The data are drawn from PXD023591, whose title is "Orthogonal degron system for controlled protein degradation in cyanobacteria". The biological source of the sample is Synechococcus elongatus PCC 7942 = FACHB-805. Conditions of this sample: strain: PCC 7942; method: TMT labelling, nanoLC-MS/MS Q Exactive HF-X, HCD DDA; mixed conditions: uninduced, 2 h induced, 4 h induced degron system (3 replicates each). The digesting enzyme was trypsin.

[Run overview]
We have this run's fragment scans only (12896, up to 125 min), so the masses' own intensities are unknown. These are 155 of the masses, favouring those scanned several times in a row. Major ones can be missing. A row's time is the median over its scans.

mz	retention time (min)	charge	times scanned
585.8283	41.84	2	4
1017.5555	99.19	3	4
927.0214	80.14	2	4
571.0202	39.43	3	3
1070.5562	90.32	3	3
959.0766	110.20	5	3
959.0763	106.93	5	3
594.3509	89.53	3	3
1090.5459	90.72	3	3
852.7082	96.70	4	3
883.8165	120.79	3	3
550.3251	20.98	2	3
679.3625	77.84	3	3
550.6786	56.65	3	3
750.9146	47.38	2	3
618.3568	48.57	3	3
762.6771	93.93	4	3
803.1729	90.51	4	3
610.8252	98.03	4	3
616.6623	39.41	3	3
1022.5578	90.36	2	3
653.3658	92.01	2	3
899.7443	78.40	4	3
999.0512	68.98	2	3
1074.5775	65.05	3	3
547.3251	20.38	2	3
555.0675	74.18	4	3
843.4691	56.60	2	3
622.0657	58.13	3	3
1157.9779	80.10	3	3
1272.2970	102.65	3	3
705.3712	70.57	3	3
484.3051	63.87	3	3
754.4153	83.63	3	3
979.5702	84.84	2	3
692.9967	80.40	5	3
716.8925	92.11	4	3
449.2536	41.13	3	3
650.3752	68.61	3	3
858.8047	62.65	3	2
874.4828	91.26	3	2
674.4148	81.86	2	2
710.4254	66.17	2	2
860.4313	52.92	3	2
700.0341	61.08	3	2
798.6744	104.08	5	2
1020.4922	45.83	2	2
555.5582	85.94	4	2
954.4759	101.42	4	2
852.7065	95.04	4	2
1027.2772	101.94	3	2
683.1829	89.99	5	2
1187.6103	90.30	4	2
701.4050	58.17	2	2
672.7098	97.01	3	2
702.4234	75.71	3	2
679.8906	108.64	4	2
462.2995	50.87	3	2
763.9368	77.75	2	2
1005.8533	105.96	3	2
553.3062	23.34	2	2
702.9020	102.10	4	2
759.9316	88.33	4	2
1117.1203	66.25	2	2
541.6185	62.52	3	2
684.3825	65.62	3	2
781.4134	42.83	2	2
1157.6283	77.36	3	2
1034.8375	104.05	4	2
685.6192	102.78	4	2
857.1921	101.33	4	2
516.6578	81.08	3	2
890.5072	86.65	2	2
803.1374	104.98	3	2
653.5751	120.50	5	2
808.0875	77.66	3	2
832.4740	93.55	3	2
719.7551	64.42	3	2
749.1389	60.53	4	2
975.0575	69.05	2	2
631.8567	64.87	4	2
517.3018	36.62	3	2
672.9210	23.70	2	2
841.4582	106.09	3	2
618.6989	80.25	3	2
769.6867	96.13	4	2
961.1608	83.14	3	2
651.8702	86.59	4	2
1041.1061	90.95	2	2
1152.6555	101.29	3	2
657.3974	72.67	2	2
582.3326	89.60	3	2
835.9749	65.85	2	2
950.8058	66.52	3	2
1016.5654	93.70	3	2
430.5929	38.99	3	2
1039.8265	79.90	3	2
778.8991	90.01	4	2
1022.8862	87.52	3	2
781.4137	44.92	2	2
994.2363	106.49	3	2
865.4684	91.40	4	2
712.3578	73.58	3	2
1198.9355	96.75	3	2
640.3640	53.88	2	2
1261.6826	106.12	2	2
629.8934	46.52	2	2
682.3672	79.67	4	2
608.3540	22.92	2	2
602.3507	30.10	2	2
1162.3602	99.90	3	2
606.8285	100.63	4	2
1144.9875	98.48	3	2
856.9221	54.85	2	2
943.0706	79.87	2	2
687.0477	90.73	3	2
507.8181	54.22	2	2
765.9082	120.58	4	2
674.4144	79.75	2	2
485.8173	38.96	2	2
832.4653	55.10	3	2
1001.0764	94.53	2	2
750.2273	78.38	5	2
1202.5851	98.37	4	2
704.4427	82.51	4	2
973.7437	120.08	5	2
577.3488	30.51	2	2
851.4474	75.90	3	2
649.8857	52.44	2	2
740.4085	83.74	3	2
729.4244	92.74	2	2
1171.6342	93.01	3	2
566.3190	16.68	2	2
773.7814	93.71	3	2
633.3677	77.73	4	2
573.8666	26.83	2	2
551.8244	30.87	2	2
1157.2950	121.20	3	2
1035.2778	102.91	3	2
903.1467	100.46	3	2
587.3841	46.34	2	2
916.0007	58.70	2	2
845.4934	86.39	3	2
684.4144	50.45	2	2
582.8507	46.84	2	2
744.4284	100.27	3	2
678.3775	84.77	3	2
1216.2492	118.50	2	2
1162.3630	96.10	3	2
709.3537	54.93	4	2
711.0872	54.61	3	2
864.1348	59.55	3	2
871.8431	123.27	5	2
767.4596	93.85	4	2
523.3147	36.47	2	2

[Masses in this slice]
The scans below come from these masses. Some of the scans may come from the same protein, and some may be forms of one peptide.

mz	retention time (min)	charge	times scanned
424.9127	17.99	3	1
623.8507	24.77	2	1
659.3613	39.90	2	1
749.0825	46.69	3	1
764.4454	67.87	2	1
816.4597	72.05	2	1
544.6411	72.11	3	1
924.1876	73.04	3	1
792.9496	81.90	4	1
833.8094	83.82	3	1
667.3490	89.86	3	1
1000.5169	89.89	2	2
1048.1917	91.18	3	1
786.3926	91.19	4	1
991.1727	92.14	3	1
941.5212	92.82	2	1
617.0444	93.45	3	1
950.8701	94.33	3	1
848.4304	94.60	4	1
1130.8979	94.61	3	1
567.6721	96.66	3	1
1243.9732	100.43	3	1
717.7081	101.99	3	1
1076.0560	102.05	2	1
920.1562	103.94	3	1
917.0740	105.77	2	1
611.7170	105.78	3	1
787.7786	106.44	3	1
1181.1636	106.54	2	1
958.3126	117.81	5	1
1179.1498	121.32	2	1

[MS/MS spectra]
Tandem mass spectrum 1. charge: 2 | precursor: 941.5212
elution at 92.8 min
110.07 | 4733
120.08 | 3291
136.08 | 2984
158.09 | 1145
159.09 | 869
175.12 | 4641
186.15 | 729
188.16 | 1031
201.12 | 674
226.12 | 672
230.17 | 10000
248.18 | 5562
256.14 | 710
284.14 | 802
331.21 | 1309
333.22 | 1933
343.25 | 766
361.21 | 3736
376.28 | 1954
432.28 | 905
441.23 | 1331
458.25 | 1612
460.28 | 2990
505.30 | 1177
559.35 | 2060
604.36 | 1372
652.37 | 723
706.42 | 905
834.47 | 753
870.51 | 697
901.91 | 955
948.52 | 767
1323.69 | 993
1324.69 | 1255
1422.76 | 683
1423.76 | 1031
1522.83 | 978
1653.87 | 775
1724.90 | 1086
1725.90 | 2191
Proposed peptides:
1. (tmt)-MVVFQNYSLLPWR, very high, 99%
Protein: Nitrate import ATP-binding protein NrtC (nrtC, P38045)
Peaks accounted for:
| m/z | ion |
|---|---|
| 120.08 | imm. F |
| 136.08 | imm. Y |
| 158.09 | y1-NH3 |
| 159.09 | imm. W |
| 175.12 | y1 |
| 201.12 | internal SL |
| 230.17 | whole tag |
| 256.14 | internal PW-CO |
| 284.14 | internal PW |
| 333.22 | a1 |
| 361.21 | b1 |
| 432.28 | a2 |
| 441.23 | y3-NH3 |
| 458.25 | y3 |
| 460.28 | b2 |
| 559.35 | b3 |
| 706.42 | b4 |
| 834.47 | b5 |
| 948.52 | b6 |
| 1323.69 | y10 |
| 1324.69 | y10 M+1 |
| 1422.76 | y11 |
| 1423.76 | y11 M+1 |

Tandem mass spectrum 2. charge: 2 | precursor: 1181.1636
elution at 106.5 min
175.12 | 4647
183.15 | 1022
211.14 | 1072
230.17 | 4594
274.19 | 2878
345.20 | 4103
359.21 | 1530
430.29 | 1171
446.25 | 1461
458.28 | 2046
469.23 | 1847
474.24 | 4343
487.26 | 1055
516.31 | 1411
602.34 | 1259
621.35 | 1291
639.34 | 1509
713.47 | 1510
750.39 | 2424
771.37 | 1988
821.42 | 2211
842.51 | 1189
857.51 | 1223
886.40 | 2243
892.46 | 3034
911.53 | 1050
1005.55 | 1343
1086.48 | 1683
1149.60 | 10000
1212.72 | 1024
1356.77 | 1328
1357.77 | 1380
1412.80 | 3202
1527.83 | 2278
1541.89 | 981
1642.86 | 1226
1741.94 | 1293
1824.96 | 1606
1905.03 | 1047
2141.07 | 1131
Proposed peptides:
1. (tmt)-DIYEAAIAAVGFPLITPSQR, very high, 99%
Protein: Nitrate import ATP-binding protein NrtC (nrtC, P38045)
Peaks accounted for:
| m/z | ion |
|---|---|
| 175.12 | y1 |
| 230.17 | whole tag |
| 345.20 | b1 |
| 430.29 | a2 |
| 458.28 | b2 |
| 487.26 | y4 |
| 621.35 | b3 |
| 750.39 | b4 |
| 821.42 | b5 |
| 892.46 | b6 |
| 911.53 | y8 |
| 1005.55 | b7 |
| 1356.77 | y13 |
| 1357.77 | y13 M+1 |
Likely also present: (tmt)-EDM(ox)VDDAELLELVELEVR/2 at m/z 1181.61, with y2 274.19, b2 474.24, y4 516.31, y7 857.51, y10 1212.72, y12 1412.80, y13 1527.83, y14 1642.86

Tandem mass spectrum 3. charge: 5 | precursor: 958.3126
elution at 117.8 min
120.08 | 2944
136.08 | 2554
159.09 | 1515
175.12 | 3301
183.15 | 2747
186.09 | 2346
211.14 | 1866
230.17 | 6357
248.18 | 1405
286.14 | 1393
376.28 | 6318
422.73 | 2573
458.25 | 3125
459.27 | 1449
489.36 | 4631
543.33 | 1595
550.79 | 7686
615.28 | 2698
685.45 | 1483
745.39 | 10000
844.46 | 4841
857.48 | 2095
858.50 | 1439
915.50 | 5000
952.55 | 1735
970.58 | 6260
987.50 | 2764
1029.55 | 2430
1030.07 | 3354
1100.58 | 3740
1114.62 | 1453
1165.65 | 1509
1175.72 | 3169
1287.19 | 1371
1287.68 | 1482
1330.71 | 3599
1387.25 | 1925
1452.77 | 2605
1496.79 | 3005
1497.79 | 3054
Proposed peptides:
1. (tmt)-RYVPSQTTYIYDINGELIAALHDEANRETVPLNQISPK(tmt), low, 55%
2. (tmt)-AEISDVANAILDGTDAVMLSNETAVGK(tmt)FPIEAVSTMATIAHR, very low, 15%
3. something else, very low, 30%
Another sequence also explains some of the peaks.
Protein: Penicillin-binding protein 1A (Synpcc7942_2571, Q31K18), if the peptide is right
Peaks accounted for (first sequence):
| m/z | ion |
|---|---|
| 136.08 | imm. Y |
| 230.17 | whole tag |
| 376.28 | y1 |
| 543.33 | y3-NH3 |
| 915.50 | b13²⁺ |
| 1496.79 | b24²⁺ |

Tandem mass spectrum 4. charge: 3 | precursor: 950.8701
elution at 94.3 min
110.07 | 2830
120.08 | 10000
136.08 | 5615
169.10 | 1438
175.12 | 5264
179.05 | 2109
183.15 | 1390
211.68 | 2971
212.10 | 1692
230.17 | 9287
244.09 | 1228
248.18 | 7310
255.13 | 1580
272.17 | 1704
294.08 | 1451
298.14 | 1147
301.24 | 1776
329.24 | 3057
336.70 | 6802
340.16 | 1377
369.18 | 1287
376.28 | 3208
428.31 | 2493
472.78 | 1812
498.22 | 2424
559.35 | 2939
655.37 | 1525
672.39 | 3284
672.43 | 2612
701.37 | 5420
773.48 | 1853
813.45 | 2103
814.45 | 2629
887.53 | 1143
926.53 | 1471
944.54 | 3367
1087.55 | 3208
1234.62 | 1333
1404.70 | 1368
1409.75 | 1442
Proposed peptides:
1. (tmt)-VVMLTNGPAAQIGQILEVDFPRPR, high, 90%
Protein: Nitrate import ATP-binding protein NrtC (nrtC, P38045)
Peaks accounted for:
| m/z | ion |
|---|---|
| 120.08 | imm. F |
| 169.10 | internal PA |
| 175.12 | y1 |
| 230.17 | whole tag |
| 272.17 | y2 |
| 301.24 | a1 |
| 329.24 | b1 |
| 336.70 | y5²⁺ |
| 340.16 | internal NGPA |
| 428.31 | b2 |
| 559.35 | b3 |
| 655.37 | y5-NH3 |
| 672.39 | y5 |
| 672.43 | b4 |
| 773.48 | b5 |
| 887.53 | b6 |
| 926.53 | b7-H2O |
| 944.54 | b7 |
| 1409.75 | y12-NH3 |

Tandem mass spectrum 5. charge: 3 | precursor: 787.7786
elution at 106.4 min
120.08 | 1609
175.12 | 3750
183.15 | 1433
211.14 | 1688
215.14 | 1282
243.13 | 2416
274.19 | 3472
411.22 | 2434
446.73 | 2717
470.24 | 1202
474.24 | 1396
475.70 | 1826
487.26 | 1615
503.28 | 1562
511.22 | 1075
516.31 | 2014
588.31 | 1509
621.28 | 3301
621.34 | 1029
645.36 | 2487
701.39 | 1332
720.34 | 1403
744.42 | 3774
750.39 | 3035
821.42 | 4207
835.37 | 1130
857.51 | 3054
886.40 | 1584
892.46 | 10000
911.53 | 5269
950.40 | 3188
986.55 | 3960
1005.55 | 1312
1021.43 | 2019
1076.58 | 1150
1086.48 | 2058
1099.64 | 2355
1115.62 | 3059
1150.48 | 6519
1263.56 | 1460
Same neutral mass as scan 2, at another charge and at about the same time. Shared peaks include scan 2's b3, b4, b5, b6, b7, y1, y4 and y8.
Proposed peptides:
1. (tmt)-DIYEAAIAAVGFPLITPSQR, high, 90%
Protein: Nitrate import ATP-binding protein NrtC (nrtC, P38045)
Peaks accounted for:
| m/z | ion |
|---|---|
| 120.08 | imm. F |
| 175.12 | y1 |
| 470.24 | y4-NH3 |
| 487.26 | y4 |
| 588.31 | y5 |
| 621.34 | b3 |
| 701.39 | y6 |
| 750.39 | b4 |
| 821.42 | b5 |
| 892.46 | b6 |
| 911.53 | y8 |
| 1005.55 | b7 |
| 1076.58 | b8 |
| 1115.62 | y10 |

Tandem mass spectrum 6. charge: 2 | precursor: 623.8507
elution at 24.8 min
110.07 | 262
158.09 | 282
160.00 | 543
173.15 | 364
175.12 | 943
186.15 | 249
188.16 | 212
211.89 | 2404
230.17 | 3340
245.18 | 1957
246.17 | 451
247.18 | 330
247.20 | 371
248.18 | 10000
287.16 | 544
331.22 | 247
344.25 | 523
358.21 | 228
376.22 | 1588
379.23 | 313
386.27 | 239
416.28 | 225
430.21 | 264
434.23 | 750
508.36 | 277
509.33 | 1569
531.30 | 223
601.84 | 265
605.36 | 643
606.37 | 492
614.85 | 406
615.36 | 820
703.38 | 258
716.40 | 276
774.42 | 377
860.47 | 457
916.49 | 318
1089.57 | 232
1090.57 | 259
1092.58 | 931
Proposed peptides:
1. (tmt)-TAEATAIGGAR, high, 90%
Protein: LPS export ABC transporter periplasmic protein LptC (Synpcc7942_1144, Q31P45)
Peaks accounted for:
| m/z | ion |
|---|---|
| 158.09 | y1-NH3 |
| 175.12 | y1 |
| 230.17 | whole tag |
| 331.22 | b1 |
| 531.30 | b3 |
| 703.38 | b5 |
| 716.40 | y8 |
| 774.42 | b6 |
| 916.49 | y10 |

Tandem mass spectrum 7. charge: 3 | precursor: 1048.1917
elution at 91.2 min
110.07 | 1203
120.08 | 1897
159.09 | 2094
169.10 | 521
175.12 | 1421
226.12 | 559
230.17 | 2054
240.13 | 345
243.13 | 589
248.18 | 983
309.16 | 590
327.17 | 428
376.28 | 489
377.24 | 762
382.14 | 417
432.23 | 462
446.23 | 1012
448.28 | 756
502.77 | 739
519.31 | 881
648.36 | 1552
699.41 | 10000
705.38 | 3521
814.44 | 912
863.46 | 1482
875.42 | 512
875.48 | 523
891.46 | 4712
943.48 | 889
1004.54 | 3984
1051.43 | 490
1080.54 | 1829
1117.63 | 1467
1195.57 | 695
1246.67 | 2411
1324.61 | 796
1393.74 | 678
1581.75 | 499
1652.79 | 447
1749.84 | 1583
Proposed peptides:
1. (tmt)-FAAEGWLLEFPAGTVEDHEDPAATIAR, very high, 99%
Protein: ADP-ribose pyrophosphatase (Synpcc7942_2271, Q31KW8)
Peaks accounted for:
| m/z | ion |
|---|---|
| 110.07 | imm. H |
| 120.08 | imm. F |
| 159.09 | imm. W |
| 169.10 | internal PA |
| 175.12 | y1 |
| 226.12 | internal PAG |
| 230.17 | whole tag |
| 240.13 | internal PAA |
| 243.13 | internal LE |
| 327.17 | internal PAGT |
| 377.24 | b1 |
| 382.14 | internal EDH |
| 448.28 | b2 |
| 519.31 | b3 |
| 648.36 | b4 |
| 699.41 | y7 |
| 705.38 | b5 |
| 814.44 | y8 |
| 863.46 | a6 |
| 875.42 | y17²⁺ |
| 891.46 | b6 |
| 943.48 | y9 |
| 1004.54 | b7 |
| 1080.54 | y10 |
| 1117.63 | b8 |
| 1195.57 | y11 |
| 1246.67 | b9 |
| 1324.61 | y12 |
| 1393.74 | b10 |
| 1581.75 | y15 |
| 1652.79 | y16 |
| 1749.84 | y17 |

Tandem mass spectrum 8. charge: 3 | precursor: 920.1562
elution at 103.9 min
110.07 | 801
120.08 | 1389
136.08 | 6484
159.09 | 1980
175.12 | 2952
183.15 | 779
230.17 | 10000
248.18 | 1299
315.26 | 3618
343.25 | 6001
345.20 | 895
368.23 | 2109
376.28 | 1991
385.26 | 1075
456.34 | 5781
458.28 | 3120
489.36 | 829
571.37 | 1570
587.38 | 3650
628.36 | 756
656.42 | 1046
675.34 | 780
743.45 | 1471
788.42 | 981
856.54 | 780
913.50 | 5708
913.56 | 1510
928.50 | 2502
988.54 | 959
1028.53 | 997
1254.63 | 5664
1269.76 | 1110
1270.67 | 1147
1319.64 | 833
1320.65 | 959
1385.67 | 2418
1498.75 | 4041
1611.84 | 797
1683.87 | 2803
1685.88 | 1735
Proposed peptides:
1. (tmt)-LLAESLGYTYVDTDSLIENVTGR, very high, 99%
Protein: Shikimate kinase (aroK, Q31PU5)
Peaks accounted for:
| m/z | ion |
|---|---|
| 136.08 | imm. Y |
| 175.12 | y1 |
| 230.17 | whole tag |
| 315.26 | a1 |
| 343.25 | b1 |
| 456.34 | b2 |
| 656.42 | b4 |
| 675.34 | y6 |
| 743.45 | b5 |
| 788.42 | y7 |
| 856.54 | b6 |
| 913.56 | b7 |
| 988.54 | y9 |
| 1319.64 | y12 |
| 1320.65 | y12 M+1 |
Likely also present: (tmt)-ILMPEDWVGWPLR/2 at m/z 921.01, with y3 385.26, b3 587.38, y5 628.36, y7 913.50, b6 928.50, y8 1028.53, y10 1254.63, b9 1270.67, y11 1385.67, y12 1498.75

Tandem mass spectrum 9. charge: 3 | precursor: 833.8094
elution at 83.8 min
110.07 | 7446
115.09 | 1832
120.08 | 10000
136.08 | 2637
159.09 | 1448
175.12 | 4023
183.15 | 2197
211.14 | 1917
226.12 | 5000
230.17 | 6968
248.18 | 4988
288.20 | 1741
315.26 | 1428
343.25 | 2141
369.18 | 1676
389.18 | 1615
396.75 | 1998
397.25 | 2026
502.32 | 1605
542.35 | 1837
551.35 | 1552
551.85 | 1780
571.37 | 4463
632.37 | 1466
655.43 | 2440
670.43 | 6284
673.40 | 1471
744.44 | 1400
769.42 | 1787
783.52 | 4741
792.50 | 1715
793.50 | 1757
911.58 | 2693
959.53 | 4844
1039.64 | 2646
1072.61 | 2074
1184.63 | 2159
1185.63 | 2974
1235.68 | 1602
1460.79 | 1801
Proposed peptides:
1. (tmt)-IVEVLQQPQYLGSAAGTVLQR, very high, 99%
Protein: Nitrate import ATP-binding protein NrtC (nrtC, P38045)
Peaks accounted for:
| m/z | ion |
|---|---|
| 136.08 | imm. Y |
| 175.12 | y1 |
| 230.17 | whole tag |
| 315.26 | a1 |
| 343.25 | b1 |
| 389.18 | internal PQY |
| 571.37 | b3 |
| 670.43 | b4 |
| 673.40 | y6 |
| 744.44 | y7 |
| 783.52 | b5 |
| 911.58 | b6 |
| 959.53 | y10 |
| 1039.64 | b7 |
| 1072.61 | y11 |
| 1235.68 | y12 |
| 1460.79 | y14 |
Likely also present: (tmt)-AIQLHPLVC(cam)PAFNADFDGDQMAVHVPLSIEAQAEAR/5 at m/z 832.83, with b3 542.35, b4 655.43, b5 792.50, y11 1184.63

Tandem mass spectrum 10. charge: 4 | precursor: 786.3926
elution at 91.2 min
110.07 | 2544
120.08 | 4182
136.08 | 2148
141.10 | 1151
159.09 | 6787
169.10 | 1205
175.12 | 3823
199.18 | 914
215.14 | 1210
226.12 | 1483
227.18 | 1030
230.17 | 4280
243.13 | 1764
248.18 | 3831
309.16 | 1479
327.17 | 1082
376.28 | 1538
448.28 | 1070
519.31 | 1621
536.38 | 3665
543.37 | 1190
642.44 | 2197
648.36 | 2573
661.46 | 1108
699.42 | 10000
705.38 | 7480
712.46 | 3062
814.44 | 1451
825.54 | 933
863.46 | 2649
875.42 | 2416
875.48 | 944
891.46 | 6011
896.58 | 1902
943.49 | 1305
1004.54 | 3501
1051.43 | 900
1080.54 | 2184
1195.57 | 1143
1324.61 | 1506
The same neutral mass as scan 7, in a different charge state and at about the same time. Recurring here: scan 7's y1, y7, y8, y9, y10, y11, y12 and y17²⁺.
Proposed peptides:
1. (tmt)-FAAEGWLLEFPAGTVEDHEDPAATIAR, very high, 99%
Protein: ADP-ribose pyrophosphatase (Synpcc7942_2271, Q31KW8)
Peaks accounted for:
| m/z | ion |
|---|---|
| 110.07 | imm. H |
| 120.08 | imm. F |
| 141.10 | internal PA-CO |
| 159.09 | imm. W |
| 169.10 | internal PA |
| 175.12 | y1 |
| 199.18 | internal LL-CO |
| 215.14 | internal TI |
| 226.12 | internal PAG |
| 227.18 | internal LL |
| 230.17 | whole tag |
| 243.13 | internal LE |
| 327.17 | internal PAGT |
| 448.28 | b2 |
| 519.31 | b3 |
| 648.36 | b4 |
| 699.42 | y7 |
| 705.38 | b5 |
| 814.44 | y8 |
| 863.46 | a6 |
| 875.42 | y17²⁺ |
| 891.46 | b6 |
| 943.49 | y9 |
| 1004.54 | b7 |
| 1080.54 | y10 |
| 1195.57 | y11 |
| 1324.61 | y12 |

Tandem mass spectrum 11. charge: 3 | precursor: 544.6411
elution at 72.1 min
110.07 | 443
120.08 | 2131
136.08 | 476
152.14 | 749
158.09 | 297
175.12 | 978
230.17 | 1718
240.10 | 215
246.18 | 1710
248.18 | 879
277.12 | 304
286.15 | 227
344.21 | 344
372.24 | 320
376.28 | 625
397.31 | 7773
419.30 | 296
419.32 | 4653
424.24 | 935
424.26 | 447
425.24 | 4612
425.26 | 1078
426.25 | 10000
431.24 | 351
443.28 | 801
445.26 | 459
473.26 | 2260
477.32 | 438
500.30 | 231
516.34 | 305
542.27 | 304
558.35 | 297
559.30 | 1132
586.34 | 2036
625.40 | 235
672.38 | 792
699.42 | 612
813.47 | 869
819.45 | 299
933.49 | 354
Proposed peptides:
1. (tmt)-NELINFLQQQR, very high, 99%
Protein: Nitrate import ATP-binding protein NrtC (nrtC, P38045)
Peaks accounted for:
| m/z | ion |
|---|---|
| 120.08 | imm. F |
| 158.09 | y1-NH3 |
| 175.12 | y1 |
| 230.17 | whole tag |
| 286.15 | y2-NH3 |
| 344.21 | b1 |
| 431.24 | y3 |
| 445.26 | a2 |
| 473.26 | b2 |
| 542.27 | y4-NH3 |
| 558.35 | a3 |
| 559.30 | y4 |
| 586.34 | b3 |
| 672.38 | y5 |
| 699.42 | b4 |
| 813.47 | b5 |
| 819.45 | y6 |
| 933.49 | y7 |

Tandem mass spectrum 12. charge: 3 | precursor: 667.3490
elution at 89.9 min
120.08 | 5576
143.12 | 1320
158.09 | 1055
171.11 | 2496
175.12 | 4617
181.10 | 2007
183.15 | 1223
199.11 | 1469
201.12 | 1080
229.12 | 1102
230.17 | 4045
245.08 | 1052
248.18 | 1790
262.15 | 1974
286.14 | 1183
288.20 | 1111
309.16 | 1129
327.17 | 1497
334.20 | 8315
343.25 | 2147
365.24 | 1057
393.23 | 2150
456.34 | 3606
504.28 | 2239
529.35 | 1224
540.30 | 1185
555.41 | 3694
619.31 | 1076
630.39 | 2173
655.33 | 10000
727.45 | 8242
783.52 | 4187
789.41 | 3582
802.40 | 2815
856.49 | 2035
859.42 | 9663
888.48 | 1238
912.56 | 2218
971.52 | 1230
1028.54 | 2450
Proposed peptides:
1. (tmt)-YFDFGLGDEPTQILR, very high, 99%
Protein: Nitrate import ATP-binding protein NrtC (nrtC, P38045)
Peaks accounted for:
| m/z | ion |
|---|---|
| 120.08 | imm. F |
| 143.12 | internal GL-CO |
| 158.09 | y1-NH3 |
| 171.11 | internal GL |
| 175.12 | y1 |
| 181.10 | internal PT-H2O |
| 199.11 | internal PT |
| 230.17 | whole tag |
| 245.08 | internal DE |
| 286.14 | internal LGD |
| 288.20 | y2 |
| 309.16 | internal PTQ-H2O |
| 327.17 | internal PTQ |
| 365.24 | a1 |
| 393.23 | b1 |
| 529.35 | y4 |
| 540.30 | b2 |
| 630.39 | y5 |
| 655.33 | b3 |
| 727.45 | y6 |
| 802.40 | b4 |
| 856.49 | y7 |
| 859.42 | b5 |
| 971.52 | y8 |
| 1028.54 | y9 |

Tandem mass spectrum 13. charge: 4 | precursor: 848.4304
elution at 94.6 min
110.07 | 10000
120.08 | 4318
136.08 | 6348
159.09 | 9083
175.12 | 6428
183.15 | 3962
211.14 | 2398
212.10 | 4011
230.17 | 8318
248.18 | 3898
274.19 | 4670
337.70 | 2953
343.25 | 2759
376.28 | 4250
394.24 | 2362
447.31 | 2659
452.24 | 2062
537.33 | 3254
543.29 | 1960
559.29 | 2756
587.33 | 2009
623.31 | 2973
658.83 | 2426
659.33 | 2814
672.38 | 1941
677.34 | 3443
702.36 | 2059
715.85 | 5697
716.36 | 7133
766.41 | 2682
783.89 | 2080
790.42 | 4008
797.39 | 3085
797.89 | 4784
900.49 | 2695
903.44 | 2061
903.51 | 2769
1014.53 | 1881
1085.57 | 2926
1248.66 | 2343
Proposed peptides:
1. (tmt)-FNQFHVDQANYPNPLEGTWLLTQLC(cam)R, high, 90%
Protein: Nitrate import ATP-binding protein NrtC (nrtC, P38045)
Peaks accounted for:
| m/z | ion |
|---|---|
| 110.07 | imm. H |
| 120.08 | imm. F |
| 136.08 | imm. Y |
| 159.09 | imm. W |
| 175.12 | y1 |
| 183.15 | internal PL-CO |
| 211.14 | internal PL |
| 212.10 | internal PN |
| 230.17 | whole tag |
| 452.24 | b5²⁺ |
| 559.29 | b7²⁺ |
| 623.31 | b8²⁺ |
| 658.83 | b9²⁺ |
| 659.33 | y5-H2O |
| 677.34 | y5 |
| 715.85 | b10²⁺ |
| 716.36 | b10²⁺ M+1 |
| 766.41 | b4 |
| 790.42 | y6 |
| 797.39 | b11²⁺ |
| 797.89 | b11²⁺ M+1 |
| 903.51 | y7 |

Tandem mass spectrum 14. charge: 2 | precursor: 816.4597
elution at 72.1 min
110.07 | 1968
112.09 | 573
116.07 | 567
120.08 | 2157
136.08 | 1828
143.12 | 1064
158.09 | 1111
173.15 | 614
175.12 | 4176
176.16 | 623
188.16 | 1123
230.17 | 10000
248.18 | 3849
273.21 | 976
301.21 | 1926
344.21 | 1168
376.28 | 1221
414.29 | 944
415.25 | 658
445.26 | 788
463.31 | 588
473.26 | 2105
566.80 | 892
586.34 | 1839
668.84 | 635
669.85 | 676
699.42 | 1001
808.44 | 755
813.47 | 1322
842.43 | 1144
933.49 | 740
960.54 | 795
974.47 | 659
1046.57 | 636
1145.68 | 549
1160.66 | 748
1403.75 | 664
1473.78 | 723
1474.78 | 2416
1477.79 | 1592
Same neutral mass as scan 11, in a different charge state and at about the same time. Shared peaks include scan 11's b1, b2, b3, b4, b5, y1 and y7.
Proposed peptides:
1. (tmt)-NELINFLQQQR, very high, 99%
Protein: Nitrate import ATP-binding protein NrtC (nrtC, P38045)
Peaks accounted for:
| m/z | ion |
|---|---|
| 112.09 | imm. R-NH3 |
| 120.08 | imm. F |
| 158.09 | y1-NH3 |
| 175.12 | y1 |
| 230.17 | whole tag |
| 344.21 | b1 |
| 445.26 | a2 |
| 473.26 | b2 |
| 586.34 | b3 |
| 699.42 | b4 |
| 813.47 | b5 |
| 933.49 | y7 |
| 960.54 | b6 |
| 1046.57 | y8 |

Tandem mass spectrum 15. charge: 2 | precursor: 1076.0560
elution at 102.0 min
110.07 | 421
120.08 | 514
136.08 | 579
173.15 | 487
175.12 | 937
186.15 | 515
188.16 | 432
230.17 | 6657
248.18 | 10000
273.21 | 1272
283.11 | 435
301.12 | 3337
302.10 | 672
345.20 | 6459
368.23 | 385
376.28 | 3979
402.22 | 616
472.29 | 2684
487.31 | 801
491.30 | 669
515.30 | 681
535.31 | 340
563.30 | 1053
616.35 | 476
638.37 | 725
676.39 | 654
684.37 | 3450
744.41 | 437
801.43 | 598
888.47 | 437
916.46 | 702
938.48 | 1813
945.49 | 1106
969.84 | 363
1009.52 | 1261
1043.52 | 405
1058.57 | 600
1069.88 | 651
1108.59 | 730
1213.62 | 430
Proposed peptides:
1. (tmt)-GFELFDAVPFDPDSPLR, very high, 99%
Protein: Nitrate import ATP-binding protein NrtC (nrtC, P38045)
Peaks accounted for:
| m/z | ion |
|---|---|
| 120.08 | imm. F |
| 175.12 | y1 |
| 230.17 | whole tag |
| 368.23 | y3-NH3 |
| 472.29 | y4 |
| 535.31 | a3 |
| 563.30 | b3 |
| 676.39 | b4 |
| 684.37 | y6 |
| 938.48 | b6 |
| 1009.52 | b7 |
| 1043.52 | y9 |
| 1108.59 | b8 |
| 1213.62 | y11 |

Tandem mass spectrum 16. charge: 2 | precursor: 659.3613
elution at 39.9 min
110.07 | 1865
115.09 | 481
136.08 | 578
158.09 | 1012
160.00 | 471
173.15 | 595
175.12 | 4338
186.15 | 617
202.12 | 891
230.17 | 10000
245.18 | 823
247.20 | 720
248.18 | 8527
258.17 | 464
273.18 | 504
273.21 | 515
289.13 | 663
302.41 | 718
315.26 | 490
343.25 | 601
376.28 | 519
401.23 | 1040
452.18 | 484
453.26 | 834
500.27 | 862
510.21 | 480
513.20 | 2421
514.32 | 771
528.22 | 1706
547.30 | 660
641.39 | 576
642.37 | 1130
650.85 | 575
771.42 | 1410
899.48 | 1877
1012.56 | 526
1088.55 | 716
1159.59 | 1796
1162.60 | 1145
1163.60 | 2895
Proposed peptides:
1. (tmt)-GNLQEQLMR, very high, 99%
Protein: Nitrate import ATP-binding protein NrtC (nrtC, P38045)
Peaks accounted for:
| m/z | ion |
|---|---|
| 158.09 | y1-NH3 |
| 175.12 | y1 |
| 230.17 | whole tag |
| 289.13 | y2-NH3 |
| 401.23 | b2 |
| 514.32 | b3 |
| 547.30 | y4 |
| 642.37 | b4 |
| 650.85 | prec-NH3²⁺ |
| 771.42 | b5 |
| 899.48 | b6 |
| 1012.56 | b7 |

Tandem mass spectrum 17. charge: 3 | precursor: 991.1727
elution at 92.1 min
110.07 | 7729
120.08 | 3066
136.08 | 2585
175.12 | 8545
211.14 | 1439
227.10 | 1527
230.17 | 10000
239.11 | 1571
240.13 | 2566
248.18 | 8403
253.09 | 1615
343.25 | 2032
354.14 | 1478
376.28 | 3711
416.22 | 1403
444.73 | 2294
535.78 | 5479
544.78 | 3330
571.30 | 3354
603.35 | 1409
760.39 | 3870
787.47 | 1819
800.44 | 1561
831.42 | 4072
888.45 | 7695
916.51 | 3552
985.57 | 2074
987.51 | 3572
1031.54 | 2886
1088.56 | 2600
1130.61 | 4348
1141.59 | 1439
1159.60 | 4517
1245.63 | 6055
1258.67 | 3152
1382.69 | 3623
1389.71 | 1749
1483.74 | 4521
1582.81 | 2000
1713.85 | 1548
Proposed peptides:
1. (tmt)-IC(cam)QEAGVTAVMVTHDVDEALLLSDR, very high, 99%
Protein: Nitrate import ATP-binding protein NrtC (nrtC, P38045)
Peaks accounted for:
| m/z | ion |
|---|---|
| 110.07 | imm. H |
| 175.12 | y1 |
| 230.17 | whole tag |
| 239.11 | internal TH |
| 253.09 | internal HD |
| 343.25 | b1 |
| 354.14 | internal THD |
| 603.35 | y5 |
| 760.39 | b4 |
| 787.47 | y7 |
| 831.42 | b5 |
| 888.45 | b6 |
| 916.51 | y8 |
| 987.51 | b7 |
| 1031.54 | y9 |
| 1088.56 | b8 |
| 1130.61 | y10 |
| 1141.59 | b9-H2O |
| 1159.60 | b9 |
| 1245.63 | y11 |
| 1258.67 | b10 |
| 1382.69 | y12 |
| 1389.71 | b11 |
| 1483.74 | y13 |
| 1582.81 | y14 |
| 1713.85 | y15 |

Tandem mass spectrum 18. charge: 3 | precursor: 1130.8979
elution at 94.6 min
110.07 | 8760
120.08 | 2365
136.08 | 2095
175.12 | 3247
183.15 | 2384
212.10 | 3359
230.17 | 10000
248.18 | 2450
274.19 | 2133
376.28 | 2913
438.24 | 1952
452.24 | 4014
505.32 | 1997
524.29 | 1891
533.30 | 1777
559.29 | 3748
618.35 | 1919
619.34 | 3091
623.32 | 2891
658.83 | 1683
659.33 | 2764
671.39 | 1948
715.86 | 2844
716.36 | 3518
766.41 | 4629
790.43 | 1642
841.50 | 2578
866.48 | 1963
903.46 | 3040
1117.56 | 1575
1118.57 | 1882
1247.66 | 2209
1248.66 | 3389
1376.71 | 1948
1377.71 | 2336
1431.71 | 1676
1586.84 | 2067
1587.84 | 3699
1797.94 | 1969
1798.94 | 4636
Same neutral mass as scan 13, in a different charge state and at about the same time. Recurring here: that scan's b4, b5²⁺, b7²⁺, b8²⁺, b9²⁺, b10²⁺, y1 and y6.
Proposed peptides:
1. (tmt)-FNQFHVDQANYPNPLEGTWLLTQLC(cam)R, very high, 99%
Protein: Nitrate import ATP-binding protein NrtC (nrtC, P38045)
Peaks accounted for:
| m/z | ion |
|---|---|
| 110.07 | imm. H |
| 120.08 | imm. F |
| 136.08 | imm. Y |
| 175.12 | y1 |
| 212.10 | internal PN |
| 230.17 | whole tag |
| 452.24 | b5²⁺ |
| 559.29 | b7²⁺ |
| 619.34 | b3 |
| 623.32 | b8²⁺ |
| 658.83 | b9²⁺ |
| 659.33 | y5-H2O |
| 715.86 | b10²⁺ |
| 716.36 | b10²⁺ M+1 |
| 766.41 | b4 |
| 790.43 | y6 |
| 903.46 | b5 |
| 1117.56 | b7 |
| 1118.57 | b7 M+1 |
| 1247.66 | y10 |
| 1248.66 | y10 M+1 |
| 1376.71 | y11 |
| 1377.71 | y11 M+1 |
| 1586.84 | y13 |
| 1587.84 | y13 M+1 |
| 1797.94 | y15 |

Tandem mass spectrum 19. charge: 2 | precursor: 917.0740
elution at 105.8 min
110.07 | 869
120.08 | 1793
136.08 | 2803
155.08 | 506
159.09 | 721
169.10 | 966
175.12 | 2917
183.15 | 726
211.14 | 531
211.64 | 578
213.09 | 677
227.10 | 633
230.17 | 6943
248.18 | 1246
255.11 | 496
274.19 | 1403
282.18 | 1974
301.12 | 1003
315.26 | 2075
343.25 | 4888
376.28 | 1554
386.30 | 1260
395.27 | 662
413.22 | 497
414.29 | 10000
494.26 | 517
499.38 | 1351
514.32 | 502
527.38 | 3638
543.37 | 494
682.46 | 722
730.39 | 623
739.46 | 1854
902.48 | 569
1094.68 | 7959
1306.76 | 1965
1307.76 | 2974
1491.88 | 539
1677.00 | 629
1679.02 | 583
Proposed peptides:
1. (tmt)-LAIPDPIAMPALLLR, high, 90%
Protein: Nitrate import ATP-binding protein NrtC (nrtC, P38045)
Peaks accounted for:
| m/z | ion |
|---|---|
| 169.10 | internal PA |
| 175.12 | y1 |
| 183.15 | internal IP-CO |
| 211.14 | internal IP |
| 213.09 | internal PD |
| 230.17 | whole tag |
| 282.18 | internal AIP |
| 315.26 | a1 |
| 343.25 | b1 |
| 386.30 | a2 |
| 395.27 | internal PALL |
| 413.22 | internal PIAM |
| 414.29 | b2 |
| 494.26 | internal PDPIA |
| 499.38 | a3 |
| 527.38 | b3 |
| 682.46 | y6 |
| 739.46 | b5 |
| 1094.68 | y10 |
| 1306.76 | y12 |
| 1307.76 | y12 M+1 |

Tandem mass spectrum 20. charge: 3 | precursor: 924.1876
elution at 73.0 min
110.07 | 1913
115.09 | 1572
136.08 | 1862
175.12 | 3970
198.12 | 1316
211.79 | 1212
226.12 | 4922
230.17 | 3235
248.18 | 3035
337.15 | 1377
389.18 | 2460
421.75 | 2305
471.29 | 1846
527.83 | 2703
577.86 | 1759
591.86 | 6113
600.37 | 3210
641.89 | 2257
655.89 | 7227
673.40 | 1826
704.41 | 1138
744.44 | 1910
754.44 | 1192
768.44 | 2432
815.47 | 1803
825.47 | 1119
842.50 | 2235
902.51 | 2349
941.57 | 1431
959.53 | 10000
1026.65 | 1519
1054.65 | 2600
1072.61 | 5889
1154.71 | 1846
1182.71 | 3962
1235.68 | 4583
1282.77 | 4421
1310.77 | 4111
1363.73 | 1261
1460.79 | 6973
Compared with scan 9, the neutral mass is about 271.13 Da heavier. The peaks in common include that scan's y1, y6, y7, y10, y11, y12 and y14. Shifted by that mass: that scan's b3 to 842.50 (b5 here), b4 to 941.57 (b6 here), b5 to 1054.65 (b7 here), b6 to 1182.71 (b8 here), b7 to 1310.77 (b9 here).
Proposed peptides:
1. (tmt)-DRIVEVLQQPQYLGSAAGTVLQR, very high, 99%
Protein: Nitrate import ATP-binding protein NrtC (nrtC, P38045)
Peaks accounted for:
| m/z | ion |
|---|---|
| 136.08 | imm. Y |
| 175.12 | y1 |
| 198.12 | internal QP-CO |
| 226.12 | internal QP |
| 230.17 | whole tag |
| 389.18 | internal PQY |
| 421.75 | b5²⁺ |
| 471.29 | b6²⁺ |
| 527.83 | b7²⁺ |
| 591.86 | b8²⁺ |
| 655.89 | b9²⁺ |
| 673.40 | y6 |
| 704.41 | b10²⁺ |
| 744.44 | y7 |
| 768.44 | b11²⁺ |
| 815.47 | y8 |
| 825.47 | b5-NH3 |
| 842.50 | b5 |
| 902.51 | y9 |
| 941.57 | b6 |
| 959.53 | y10 |
| 1026.65 | a7 |
| 1054.65 | b7 |
| 1072.61 | y11 |
| 1154.71 | a8 |
| 1182.71 | b8 |
| 1235.68 | y12 |
| 1282.77 | a9 |
| 1310.77 | b9 |
| 1363.73 | y13 |
| 1460.79 | y14 |

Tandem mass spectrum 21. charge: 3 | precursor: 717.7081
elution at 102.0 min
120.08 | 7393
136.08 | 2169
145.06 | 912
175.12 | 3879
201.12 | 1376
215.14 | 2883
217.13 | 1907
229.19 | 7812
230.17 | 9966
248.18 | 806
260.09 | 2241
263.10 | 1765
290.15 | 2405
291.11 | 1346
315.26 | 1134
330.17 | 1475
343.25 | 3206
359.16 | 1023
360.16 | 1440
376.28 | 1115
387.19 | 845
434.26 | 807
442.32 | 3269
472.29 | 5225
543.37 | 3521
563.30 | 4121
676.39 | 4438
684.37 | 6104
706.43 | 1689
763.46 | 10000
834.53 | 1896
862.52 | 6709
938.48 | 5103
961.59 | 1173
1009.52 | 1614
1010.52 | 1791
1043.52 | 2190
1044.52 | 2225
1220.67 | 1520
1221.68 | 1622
Same neutral mass as scan 15, at another charge and at about the same time. The peaks in common include that scan's b3, b4, b6, b7, y1, y4, y6 and y9.
Proposed peptides:
1. (tmt)-GFELFDAVPFDPDSPLR, very high, 99%
Protein: Nitrate import ATP-binding protein NrtC (nrtC, P38045)
Peaks accounted for:
| m/z | ion |
|---|---|
| 120.08 | imm. F |
| 175.12 | y1 |
| 230.17 | whole tag |
| 360.16 | internal PFD |
| 434.26 | b2 |
| 472.29 | y4 |
| 563.30 | b3 |
| 676.39 | b4 |
| 684.37 | y6 |
| 938.48 | b6 |
| 1009.52 | b7 |
| 1010.52 | b7 M+1 |
| 1043.52 | y9 |
| 1044.52 | y9 M+1 |

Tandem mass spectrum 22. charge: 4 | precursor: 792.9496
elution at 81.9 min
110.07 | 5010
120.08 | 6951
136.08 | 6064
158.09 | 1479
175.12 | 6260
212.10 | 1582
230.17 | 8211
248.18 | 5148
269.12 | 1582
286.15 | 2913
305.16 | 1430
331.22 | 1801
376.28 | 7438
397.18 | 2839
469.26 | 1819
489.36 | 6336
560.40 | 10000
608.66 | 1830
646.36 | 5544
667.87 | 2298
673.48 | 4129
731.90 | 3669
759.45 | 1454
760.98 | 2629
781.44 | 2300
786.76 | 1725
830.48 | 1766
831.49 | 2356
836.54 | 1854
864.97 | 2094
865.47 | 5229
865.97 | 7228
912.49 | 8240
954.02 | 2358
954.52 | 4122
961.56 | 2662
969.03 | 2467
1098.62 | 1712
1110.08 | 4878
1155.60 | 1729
Proposed peptides:
1. (tmt)-SVFLAVDHVHQVFDLPGGGQYIALK(tmt), very high, 99%
Protein: Nitrate import ATP-binding protein NrtC (nrtC, P38045)
Peaks accounted for:
| m/z | ion |
|---|---|
| 110.07 | imm. H |
| 120.08 | imm. F |
| 136.08 | imm. Y |
| 212.10 | internal PGG |
| 230.17 | whole tag |
| 269.12 | internal PGGG |
| 376.28 | y1 |
| 397.18 | internal PGGGQ |
| 489.36 | y2 |
| 560.40 | y3 |
| 608.66 | b14³⁺ |
| 646.36 | b15³⁺ |
| 667.87 | b10²⁺ |
| 673.48 | y4 |
| 731.90 | b11²⁺ |
| 781.44 | b12²⁺ |
| 836.54 | y5 |
| 912.49 | b14²⁺ |
| 961.56 | b7 |
| 969.03 | b15²⁺ |
| 1098.62 | b8 |

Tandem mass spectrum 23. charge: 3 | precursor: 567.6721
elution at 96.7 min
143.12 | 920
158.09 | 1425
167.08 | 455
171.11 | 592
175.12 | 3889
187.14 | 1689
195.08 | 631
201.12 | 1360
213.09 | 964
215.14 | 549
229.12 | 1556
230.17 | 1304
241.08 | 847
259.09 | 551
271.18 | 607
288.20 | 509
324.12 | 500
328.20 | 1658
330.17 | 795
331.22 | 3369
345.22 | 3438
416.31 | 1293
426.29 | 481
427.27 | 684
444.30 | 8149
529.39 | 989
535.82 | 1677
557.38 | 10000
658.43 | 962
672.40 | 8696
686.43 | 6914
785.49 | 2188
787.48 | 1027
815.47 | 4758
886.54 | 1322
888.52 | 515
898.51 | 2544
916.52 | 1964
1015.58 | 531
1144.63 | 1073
Proposed peptides:
1. (tmt)-TIIEETIDLVGLR, very high, 99%
Protein: Nitrate import ATP-binding protein NrtC (nrtC, P38045)
Peaks accounted for:
| m/z | ion |
|---|---|
| 143.12 | internal GL-CO |
| 158.09 | y1-NH3 |
| 171.11 | internal GL |
| 175.12 | y1 |
| 187.14 | internal TI-CO |
| 201.12 | internal ID-CO |
| 215.14 | internal TI |
| 229.12 | internal ID |
| 230.17 | whole tag |
| 241.08 | internal EE-H2O |
| 259.09 | internal EE |
| 271.18 | y2-NH3 |
| 288.20 | y2 |
| 328.20 | y3-NH3 |
| 330.17 | internal TID |
| 331.22 | b1 |
| 345.22 | y3 |
| 416.31 | a2 |
| 426.29 | b2-H2O |
| 427.27 | y4-NH3 |
| 444.30 | b2 |
| 529.39 | a3 |
| 557.38 | b3 |
| 658.43 | a4 |
| 672.40 | y6 |
| 686.43 | b4 |
| 785.49 | y7 |
| 787.48 | a5 |
| 815.47 | b5 |
| 886.54 | y8 |
| 888.52 | a6 |
| 898.51 | b6-H2O |
| 916.52 | b6 |
| 1015.58 | y9 |
| 1144.63 | b8 |

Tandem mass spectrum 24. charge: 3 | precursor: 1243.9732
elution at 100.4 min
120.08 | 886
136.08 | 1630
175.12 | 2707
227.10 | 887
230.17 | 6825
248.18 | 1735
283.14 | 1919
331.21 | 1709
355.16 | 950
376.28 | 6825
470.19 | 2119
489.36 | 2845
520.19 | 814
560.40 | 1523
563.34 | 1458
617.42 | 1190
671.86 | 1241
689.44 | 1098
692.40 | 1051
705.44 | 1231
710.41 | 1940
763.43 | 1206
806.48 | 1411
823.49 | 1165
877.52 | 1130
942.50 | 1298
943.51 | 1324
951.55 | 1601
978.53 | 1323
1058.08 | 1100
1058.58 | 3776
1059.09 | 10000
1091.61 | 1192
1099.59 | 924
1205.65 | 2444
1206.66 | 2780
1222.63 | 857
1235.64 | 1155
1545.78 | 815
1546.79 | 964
Proposed peptides:
1. (tmt)-YWLASAGLNPEQDVELVGM(ox)SPYEM(ox)VEALK(tmt), high, 90%
Protein: Nitrate import ATP-binding protein NrtC (nrtC, P38045)
Peaks accounted for:
| m/z | ion |
|---|---|
| 136.08 | imm. Y |
| 230.17 | whole tag |
| 355.16 | internal PEQ |
| 376.28 | y1 |
| 470.19 | internal PEQD |
| 489.36 | y2 |
| 560.40 | y3 |
| 689.44 | y4 |
| 692.40 | b3 |
| 763.43 | b4 |
| 978.53 | b7 |
| 1091.61 | b8 |
| 1205.65 | b9 |
| 1206.66 | b9 M+1 |
| 1222.63 | prec-CH4SO³⁺ |

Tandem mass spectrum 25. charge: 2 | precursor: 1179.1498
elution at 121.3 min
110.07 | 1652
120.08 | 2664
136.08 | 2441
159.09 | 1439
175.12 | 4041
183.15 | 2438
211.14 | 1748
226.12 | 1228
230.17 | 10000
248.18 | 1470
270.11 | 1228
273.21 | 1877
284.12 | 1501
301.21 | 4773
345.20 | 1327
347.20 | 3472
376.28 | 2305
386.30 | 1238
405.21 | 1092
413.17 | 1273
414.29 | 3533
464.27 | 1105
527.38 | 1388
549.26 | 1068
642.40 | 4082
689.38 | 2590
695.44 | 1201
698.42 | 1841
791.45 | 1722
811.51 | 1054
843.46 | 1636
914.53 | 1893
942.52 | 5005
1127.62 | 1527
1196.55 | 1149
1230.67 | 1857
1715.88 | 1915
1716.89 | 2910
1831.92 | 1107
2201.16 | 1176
Proposed peptides:
1. (tmt)-AILDGLEADIAALALESDTAR, high, 90%
Protein: Thiosulphate-binding protein (Synpcc7942_1722, Q31MG7)
Peaks accounted for:
| m/z | ion |
|---|---|
| 175.12 | y1 |
| 230.17 | whole tag |
| 273.21 | a1 |
| 301.21 | b1 |
| 347.20 | y3 |
| 386.30 | a2 |
| 414.29 | b2 |
| 527.38 | b3 |
| 549.26 | y5 |
| 642.40 | b4 |
| 1127.62 | b9 |
| 1230.67 | y12 |
| 1715.88 | y17 |
| 1716.89 | y17 M+1 |

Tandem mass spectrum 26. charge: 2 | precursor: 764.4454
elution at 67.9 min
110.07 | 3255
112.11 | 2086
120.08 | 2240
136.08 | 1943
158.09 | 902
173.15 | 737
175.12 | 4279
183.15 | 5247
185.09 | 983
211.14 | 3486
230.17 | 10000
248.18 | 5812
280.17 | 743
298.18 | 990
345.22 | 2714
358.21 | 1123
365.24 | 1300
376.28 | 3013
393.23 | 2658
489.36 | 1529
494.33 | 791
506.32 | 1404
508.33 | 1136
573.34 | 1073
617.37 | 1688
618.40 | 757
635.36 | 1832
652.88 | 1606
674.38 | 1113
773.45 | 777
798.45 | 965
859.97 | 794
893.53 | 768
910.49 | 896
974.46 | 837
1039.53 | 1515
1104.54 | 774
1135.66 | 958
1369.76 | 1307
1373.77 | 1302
Proposed peptides:
1. (tmt)-YLEQFEIK(tmt), very high, 99%
Protein: Nitrate import ATP-binding protein NrtC (nrtC, P38045)
Peaks accounted for:
| m/z | ion |
|---|---|
| 120.08 | imm. F |
| 136.08 | imm. Y |
| 230.17 | whole tag |
| 365.24 | a1 |
| 376.28 | y1 |
| 393.23 | b1 |
| 489.36 | y2 |
| 506.32 | b2 |
| 618.40 | y3 |
| 635.36 | b3 |
| 893.53 | y5 |
| 910.49 | b5 |
| 1039.53 | b6 |
| 1135.66 | y7 |

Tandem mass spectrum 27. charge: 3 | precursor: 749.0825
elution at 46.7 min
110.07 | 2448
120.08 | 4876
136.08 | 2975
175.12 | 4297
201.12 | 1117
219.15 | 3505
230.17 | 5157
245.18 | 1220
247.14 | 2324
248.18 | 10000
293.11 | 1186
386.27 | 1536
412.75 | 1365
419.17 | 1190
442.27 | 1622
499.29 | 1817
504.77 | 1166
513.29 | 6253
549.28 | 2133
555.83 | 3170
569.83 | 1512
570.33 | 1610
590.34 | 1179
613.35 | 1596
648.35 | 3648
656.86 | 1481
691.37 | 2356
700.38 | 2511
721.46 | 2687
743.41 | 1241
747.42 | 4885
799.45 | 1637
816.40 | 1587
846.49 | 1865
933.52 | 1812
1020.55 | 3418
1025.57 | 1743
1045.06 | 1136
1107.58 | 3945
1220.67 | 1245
Proposed peptides:
1. (tmt)-RLPNNSNLSSSVVVIC(cam)TR, very high, 99%
Protein: Thiosulphate-binding protein (Synpcc7942_1722, Q31MG7)
Peaks accounted for:
| m/z | ion |
|---|---|
| 175.12 | y1 |
| 201.12 | internal LS |
| 230.17 | whole tag |
| 386.27 | b1 |
| 412.75 | b5²⁺ |
| 419.17 | y3-NH3 |
| 504.77 | b7-NH3²⁺ |
| 513.29 | b7²⁺ |
| 549.28 | y4 |
| 569.83 | b8²⁺ |
| 570.33 | b8²⁺ M+1 |
| 613.35 | b9²⁺ |
| 648.35 | y5 |
| 656.86 | b10²⁺ |
| 691.37 | b11-H2O²⁺ |
| 700.38 | b11²⁺ |
| 743.41 | prec-NH3³⁺ |
| 747.42 | y6 |
| 799.45 | b13²⁺ |
| 846.49 | y7 |
| 933.52 | y8 |
| 1020.55 | y9 |
| 1025.57 | b7 |
| 1107.58 | y10 |
| 1220.67 | y11 |

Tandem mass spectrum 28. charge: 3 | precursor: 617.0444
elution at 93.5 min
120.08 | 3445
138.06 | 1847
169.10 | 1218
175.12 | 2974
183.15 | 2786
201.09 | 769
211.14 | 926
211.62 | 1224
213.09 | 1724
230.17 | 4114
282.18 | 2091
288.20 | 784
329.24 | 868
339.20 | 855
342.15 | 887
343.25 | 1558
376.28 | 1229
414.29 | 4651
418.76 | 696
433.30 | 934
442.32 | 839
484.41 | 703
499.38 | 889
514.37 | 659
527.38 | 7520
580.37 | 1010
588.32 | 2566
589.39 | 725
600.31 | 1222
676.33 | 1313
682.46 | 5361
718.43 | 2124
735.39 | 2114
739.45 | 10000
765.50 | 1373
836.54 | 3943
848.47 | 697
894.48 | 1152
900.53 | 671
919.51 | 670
Compared with scan 19, this peptide measures about 15.98 Da heavier. Shared peaks include that scan's b1, b2, b3, b5, y1 and y6.
Proposed peptides:
1. (tmt)-LAIPDPIAM(ox)PALLLR, very high, 99%
Protein: Nitrate import ATP-binding protein NrtC (nrtC, P38045)
Peaks accounted for:
| m/z | ion |
|---|---|
| 169.10 | internal PA |
| 175.12 | y1 |
| 183.15 | internal IP-CO |
| 211.14 | internal IP |
| 213.09 | internal PD |
| 230.17 | whole tag |
| 282.18 | internal AIP |
| 288.20 | y2 |
| 343.25 | b1 |
| 414.29 | b2 |
| 499.38 | a3 |
| 514.37 | y4 |
| 527.38 | b3 |
| 682.46 | y6 |
| 739.45 | b5 |
| 765.50 | y7-CH4SO |
| 836.54 | y8-CH4SO |
| 900.53 | y8 |

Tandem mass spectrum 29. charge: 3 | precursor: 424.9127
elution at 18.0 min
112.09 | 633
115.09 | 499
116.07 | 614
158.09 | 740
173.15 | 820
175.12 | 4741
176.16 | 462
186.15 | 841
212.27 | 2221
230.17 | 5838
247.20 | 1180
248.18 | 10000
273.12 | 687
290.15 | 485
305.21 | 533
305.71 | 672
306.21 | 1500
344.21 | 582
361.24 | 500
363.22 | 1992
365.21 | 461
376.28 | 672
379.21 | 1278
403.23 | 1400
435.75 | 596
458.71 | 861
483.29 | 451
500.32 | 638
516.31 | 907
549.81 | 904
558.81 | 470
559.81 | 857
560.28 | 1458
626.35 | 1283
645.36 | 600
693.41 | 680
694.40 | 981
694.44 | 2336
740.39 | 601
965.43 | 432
Proposed peptides:
1. (tmt)-NRQELLDR, very high, 99%
Protein: Nitrate import ATP-binding protein NrtC (nrtC, P38045)
Peaks accounted for:
| m/z | ion |
|---|---|
| 112.09 | imm. R-NH3 |
| 158.09 | y1-NH3 |
| 175.12 | y1 |
| 230.17 | whole tag |
| 273.12 | y2-NH3 |
| 290.15 | y2 |
| 344.21 | b1 |
| 379.21 | b4²⁺ |
| 403.23 | y3 |
| 435.75 | b5²⁺ |
| 483.29 | b2-NH3 |
| 500.32 | b2 |
| 516.31 | y4 |
| 549.81 | b7²⁺ |
| 645.36 | y5 |
| 740.39 | b4-NH3 |

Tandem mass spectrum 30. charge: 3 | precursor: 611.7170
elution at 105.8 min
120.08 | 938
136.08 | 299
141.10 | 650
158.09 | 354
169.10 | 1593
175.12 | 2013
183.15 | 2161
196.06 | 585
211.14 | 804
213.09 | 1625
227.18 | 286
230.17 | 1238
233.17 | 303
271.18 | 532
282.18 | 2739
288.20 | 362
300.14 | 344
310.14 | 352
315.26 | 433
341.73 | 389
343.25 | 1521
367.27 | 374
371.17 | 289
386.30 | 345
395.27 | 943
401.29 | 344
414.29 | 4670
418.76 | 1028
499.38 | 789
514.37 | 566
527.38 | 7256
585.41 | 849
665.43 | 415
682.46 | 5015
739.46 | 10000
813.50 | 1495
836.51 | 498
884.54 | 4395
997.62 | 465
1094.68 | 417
Same neutral mass as scan 19, in a different charge state and at about the same time. Shared peaks include that scan's b1, b2, b3, b5, y1, y6 and y10.
Proposed peptides:
1. (tmt)-LAIPDPIAMPALLLR, very high, 99%
Protein: Nitrate import ATP-binding protein NrtC (nrtC, P38045)
Peaks accounted for:
| m/z | ion |
|---|---|
| 141.10 | internal PA-CO |
| 158.09 | y1-NH3 |
| 169.10 | internal PA |
| 175.12 | y1 |
| 183.15 | internal IP-CO |
| 211.14 | internal IP |
| 213.09 | internal PD |
| 227.18 | internal LL |
| 230.17 | whole tag |
| 271.18 | y2-NH3 |
| 282.18 | internal AIP |
| 288.20 | y2 |
| 300.14 | internal AMP |
| 310.14 | internal PDP |
| 315.26 | a1 |
| 341.73 | y6²⁺ |
| 343.25 | b1 |
| 371.17 | internal AMPA |
| 386.30 | a2 |
| 395.27 | internal PALL |
| 401.29 | y3 |
| 414.29 | b2 |
| 499.38 | a3 |
| 514.37 | y4 |
| 527.38 | b3 |
| 585.41 | y5 |
| 665.43 | y6-NH3 |
| 682.46 | y6 |
| 739.46 | b5 |
| 813.50 | y7 |
| 836.51 | b6 |
| 884.54 | y8 |
| 997.62 | y9 |
| 1094.68 | y10 |

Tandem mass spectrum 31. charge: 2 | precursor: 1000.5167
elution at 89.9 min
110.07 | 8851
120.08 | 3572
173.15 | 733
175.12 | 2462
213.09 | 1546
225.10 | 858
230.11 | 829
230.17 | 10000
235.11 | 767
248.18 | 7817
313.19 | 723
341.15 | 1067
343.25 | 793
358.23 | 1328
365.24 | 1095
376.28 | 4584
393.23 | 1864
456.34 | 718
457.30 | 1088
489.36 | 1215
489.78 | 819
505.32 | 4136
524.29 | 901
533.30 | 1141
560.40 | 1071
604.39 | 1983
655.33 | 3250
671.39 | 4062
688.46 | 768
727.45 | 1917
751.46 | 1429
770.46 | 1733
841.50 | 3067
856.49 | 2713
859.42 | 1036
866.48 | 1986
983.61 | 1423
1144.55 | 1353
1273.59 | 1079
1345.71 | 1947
The same neutral mass as scan 12, at another charge and at about the same time. The peaks in common include that scan's b1, b3, b5, y1, y6 and y7.
Proposed peptides:
1. (tmt)-YFDFGLGDEPTQILR, high, 90%
Protein: Nitrate import ATP-binding protein NrtC (nrtC, P38045)
Peaks accounted for:
| m/z | ion |
|---|---|
| 120.08 | imm. F |
| 175.12 | y1 |
| 230.17 | whole tag |
| 365.24 | a1 |
| 393.23 | b1 |
| 655.33 | b3 |
| 727.45 | y6 |
| 856.49 | y7 |
| 859.42 | b5 |
| 1144.55 | b8 |
| 1273.59 | b9 |
| 1345.71 | y12 |

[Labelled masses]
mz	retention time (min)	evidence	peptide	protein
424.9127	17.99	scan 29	(tmt)-NRQELLDR	nrtC
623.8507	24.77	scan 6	(tmt)-TAEATAIGGAR	LPS export ABC transporter periplasmic protein LptC (Q31P45)
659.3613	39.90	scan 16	(tmt)-GNLQEQLMR	nrtC
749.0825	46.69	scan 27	(tmt)-RLPNNSNLSSSVVVIC(cam)TR	Thiosulphate-binding protein (Q31MG7)
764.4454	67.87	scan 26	(tmt)-YLEQFEIK(tmt)	nrtC
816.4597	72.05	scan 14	(tmt)-NELINFLQQQR	nrtC
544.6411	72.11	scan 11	(tmt)-NELINFLQQQR	nrtC
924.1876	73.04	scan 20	(tmt)-DRIVEVLQQPQYLGSAAGTVLQR	nrtC
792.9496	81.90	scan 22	(tmt)-SVFLAVDHVHQVFDLPGGGQYIALK(tmt)	nrtC
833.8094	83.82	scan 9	(tmt)-IVEVLQQPQYLGSAAGTVLQR	nrtC
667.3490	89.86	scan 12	(tmt)-YFDFGLGDEPTQILR	nrtC
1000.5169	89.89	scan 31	(tmt)-YFDFGLGDEPTQILR	nrtC
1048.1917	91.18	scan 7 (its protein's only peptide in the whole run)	(tmt)-FAAEGWLLEFPAGTVEDHEDPAATIAR	ADP-ribose pyrophosphatase (Q31KW8) (rests on one peptide)
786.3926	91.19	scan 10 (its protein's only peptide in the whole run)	(tmt)-FAAEGWLLEFPAGTVEDHEDPAATIAR	ADP-ribose pyrophosphatase (Q31KW8) (rests on one peptide)
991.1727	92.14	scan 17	(tmt)-IC(cam)QEAGVTAVMVTHDVDEALLLSDR	nrtC
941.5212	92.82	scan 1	(tmt)-MVVFQNYSLLPWR	nrtC
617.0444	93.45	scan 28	(tmt)-LAIPDPIAM(ox)PALLLR	nrtC
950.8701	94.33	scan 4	(tmt)-VVMLTNGPAAQIGQILEVDFPRPR	nrtC
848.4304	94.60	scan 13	(tmt)-FNQFHVDQANYPNPLEGTWLLTQLC(cam)R	nrtC
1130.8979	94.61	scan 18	(tmt)-FNQFHVDQANYPNPLEGTWLLTQLC(cam)R	nrtC
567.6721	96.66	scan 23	(tmt)-TIIEETIDLVGLR	nrtC
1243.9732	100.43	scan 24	(tmt)-YWLASAGLNPEQDVELVGM(ox)SPYEM(ox)VEALK(tmt)	nrtC
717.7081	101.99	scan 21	(tmt)-GFELFDAVPFDPDSPLR	nrtC
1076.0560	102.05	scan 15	(tmt)-GFELFDAVPFDPDSPLR	nrtC
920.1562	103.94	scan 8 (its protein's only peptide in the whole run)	(tmt)-LLAESLGYTYVDTDSLIENVTGR	aroK (rests on one peptide)
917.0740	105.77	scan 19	(tmt)-LAIPDPIAMPALLLR	nrtC
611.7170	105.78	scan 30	(tmt)-LAIPDPIAMPALLLR	nrtC
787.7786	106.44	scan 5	(tmt)-DIYEAAIAAVGFPLITPSQR	nrtC
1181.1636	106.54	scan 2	(tmt)-DIYEAAIAAVGFPLITPSQR	nrtC
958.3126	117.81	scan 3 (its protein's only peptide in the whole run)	(tmt)-RYVPSQTTYIYDINGELIAALHDEANRETVPLNQISPK(tmt) (uncertain)	Penicillin-binding protein 1A (Q31K18), if the peptide is right (rests on one peptide)
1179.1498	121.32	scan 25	(tmt)-AILDGLEADIAALALESDTAR	Thiosulphate-binding protein (Q31MG7)

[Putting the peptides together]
- Scans 1, 2, 4, 5, 9, 11, 12, 13, 14, 15, 16, 17, 18, 19, 20, 21, 22, 23, 24, 26, 28, 29, 30 and 31: 17 peptides of Nitrate import ATP-binding protein NrtC (nrtC, P38045). These scans cover residues 2-26, 81-93, 117-129, 175-232, 248-258, 398-441, 517-580, 589-596 and 601-645 of its 659 residues.
- Scans 25 and 27: 2 peptides of Thiosulphate-binding protein (Synpcc7942_1722, Q31MG7). These scans cover residues 104-124 and 138-155 of its 361 residues.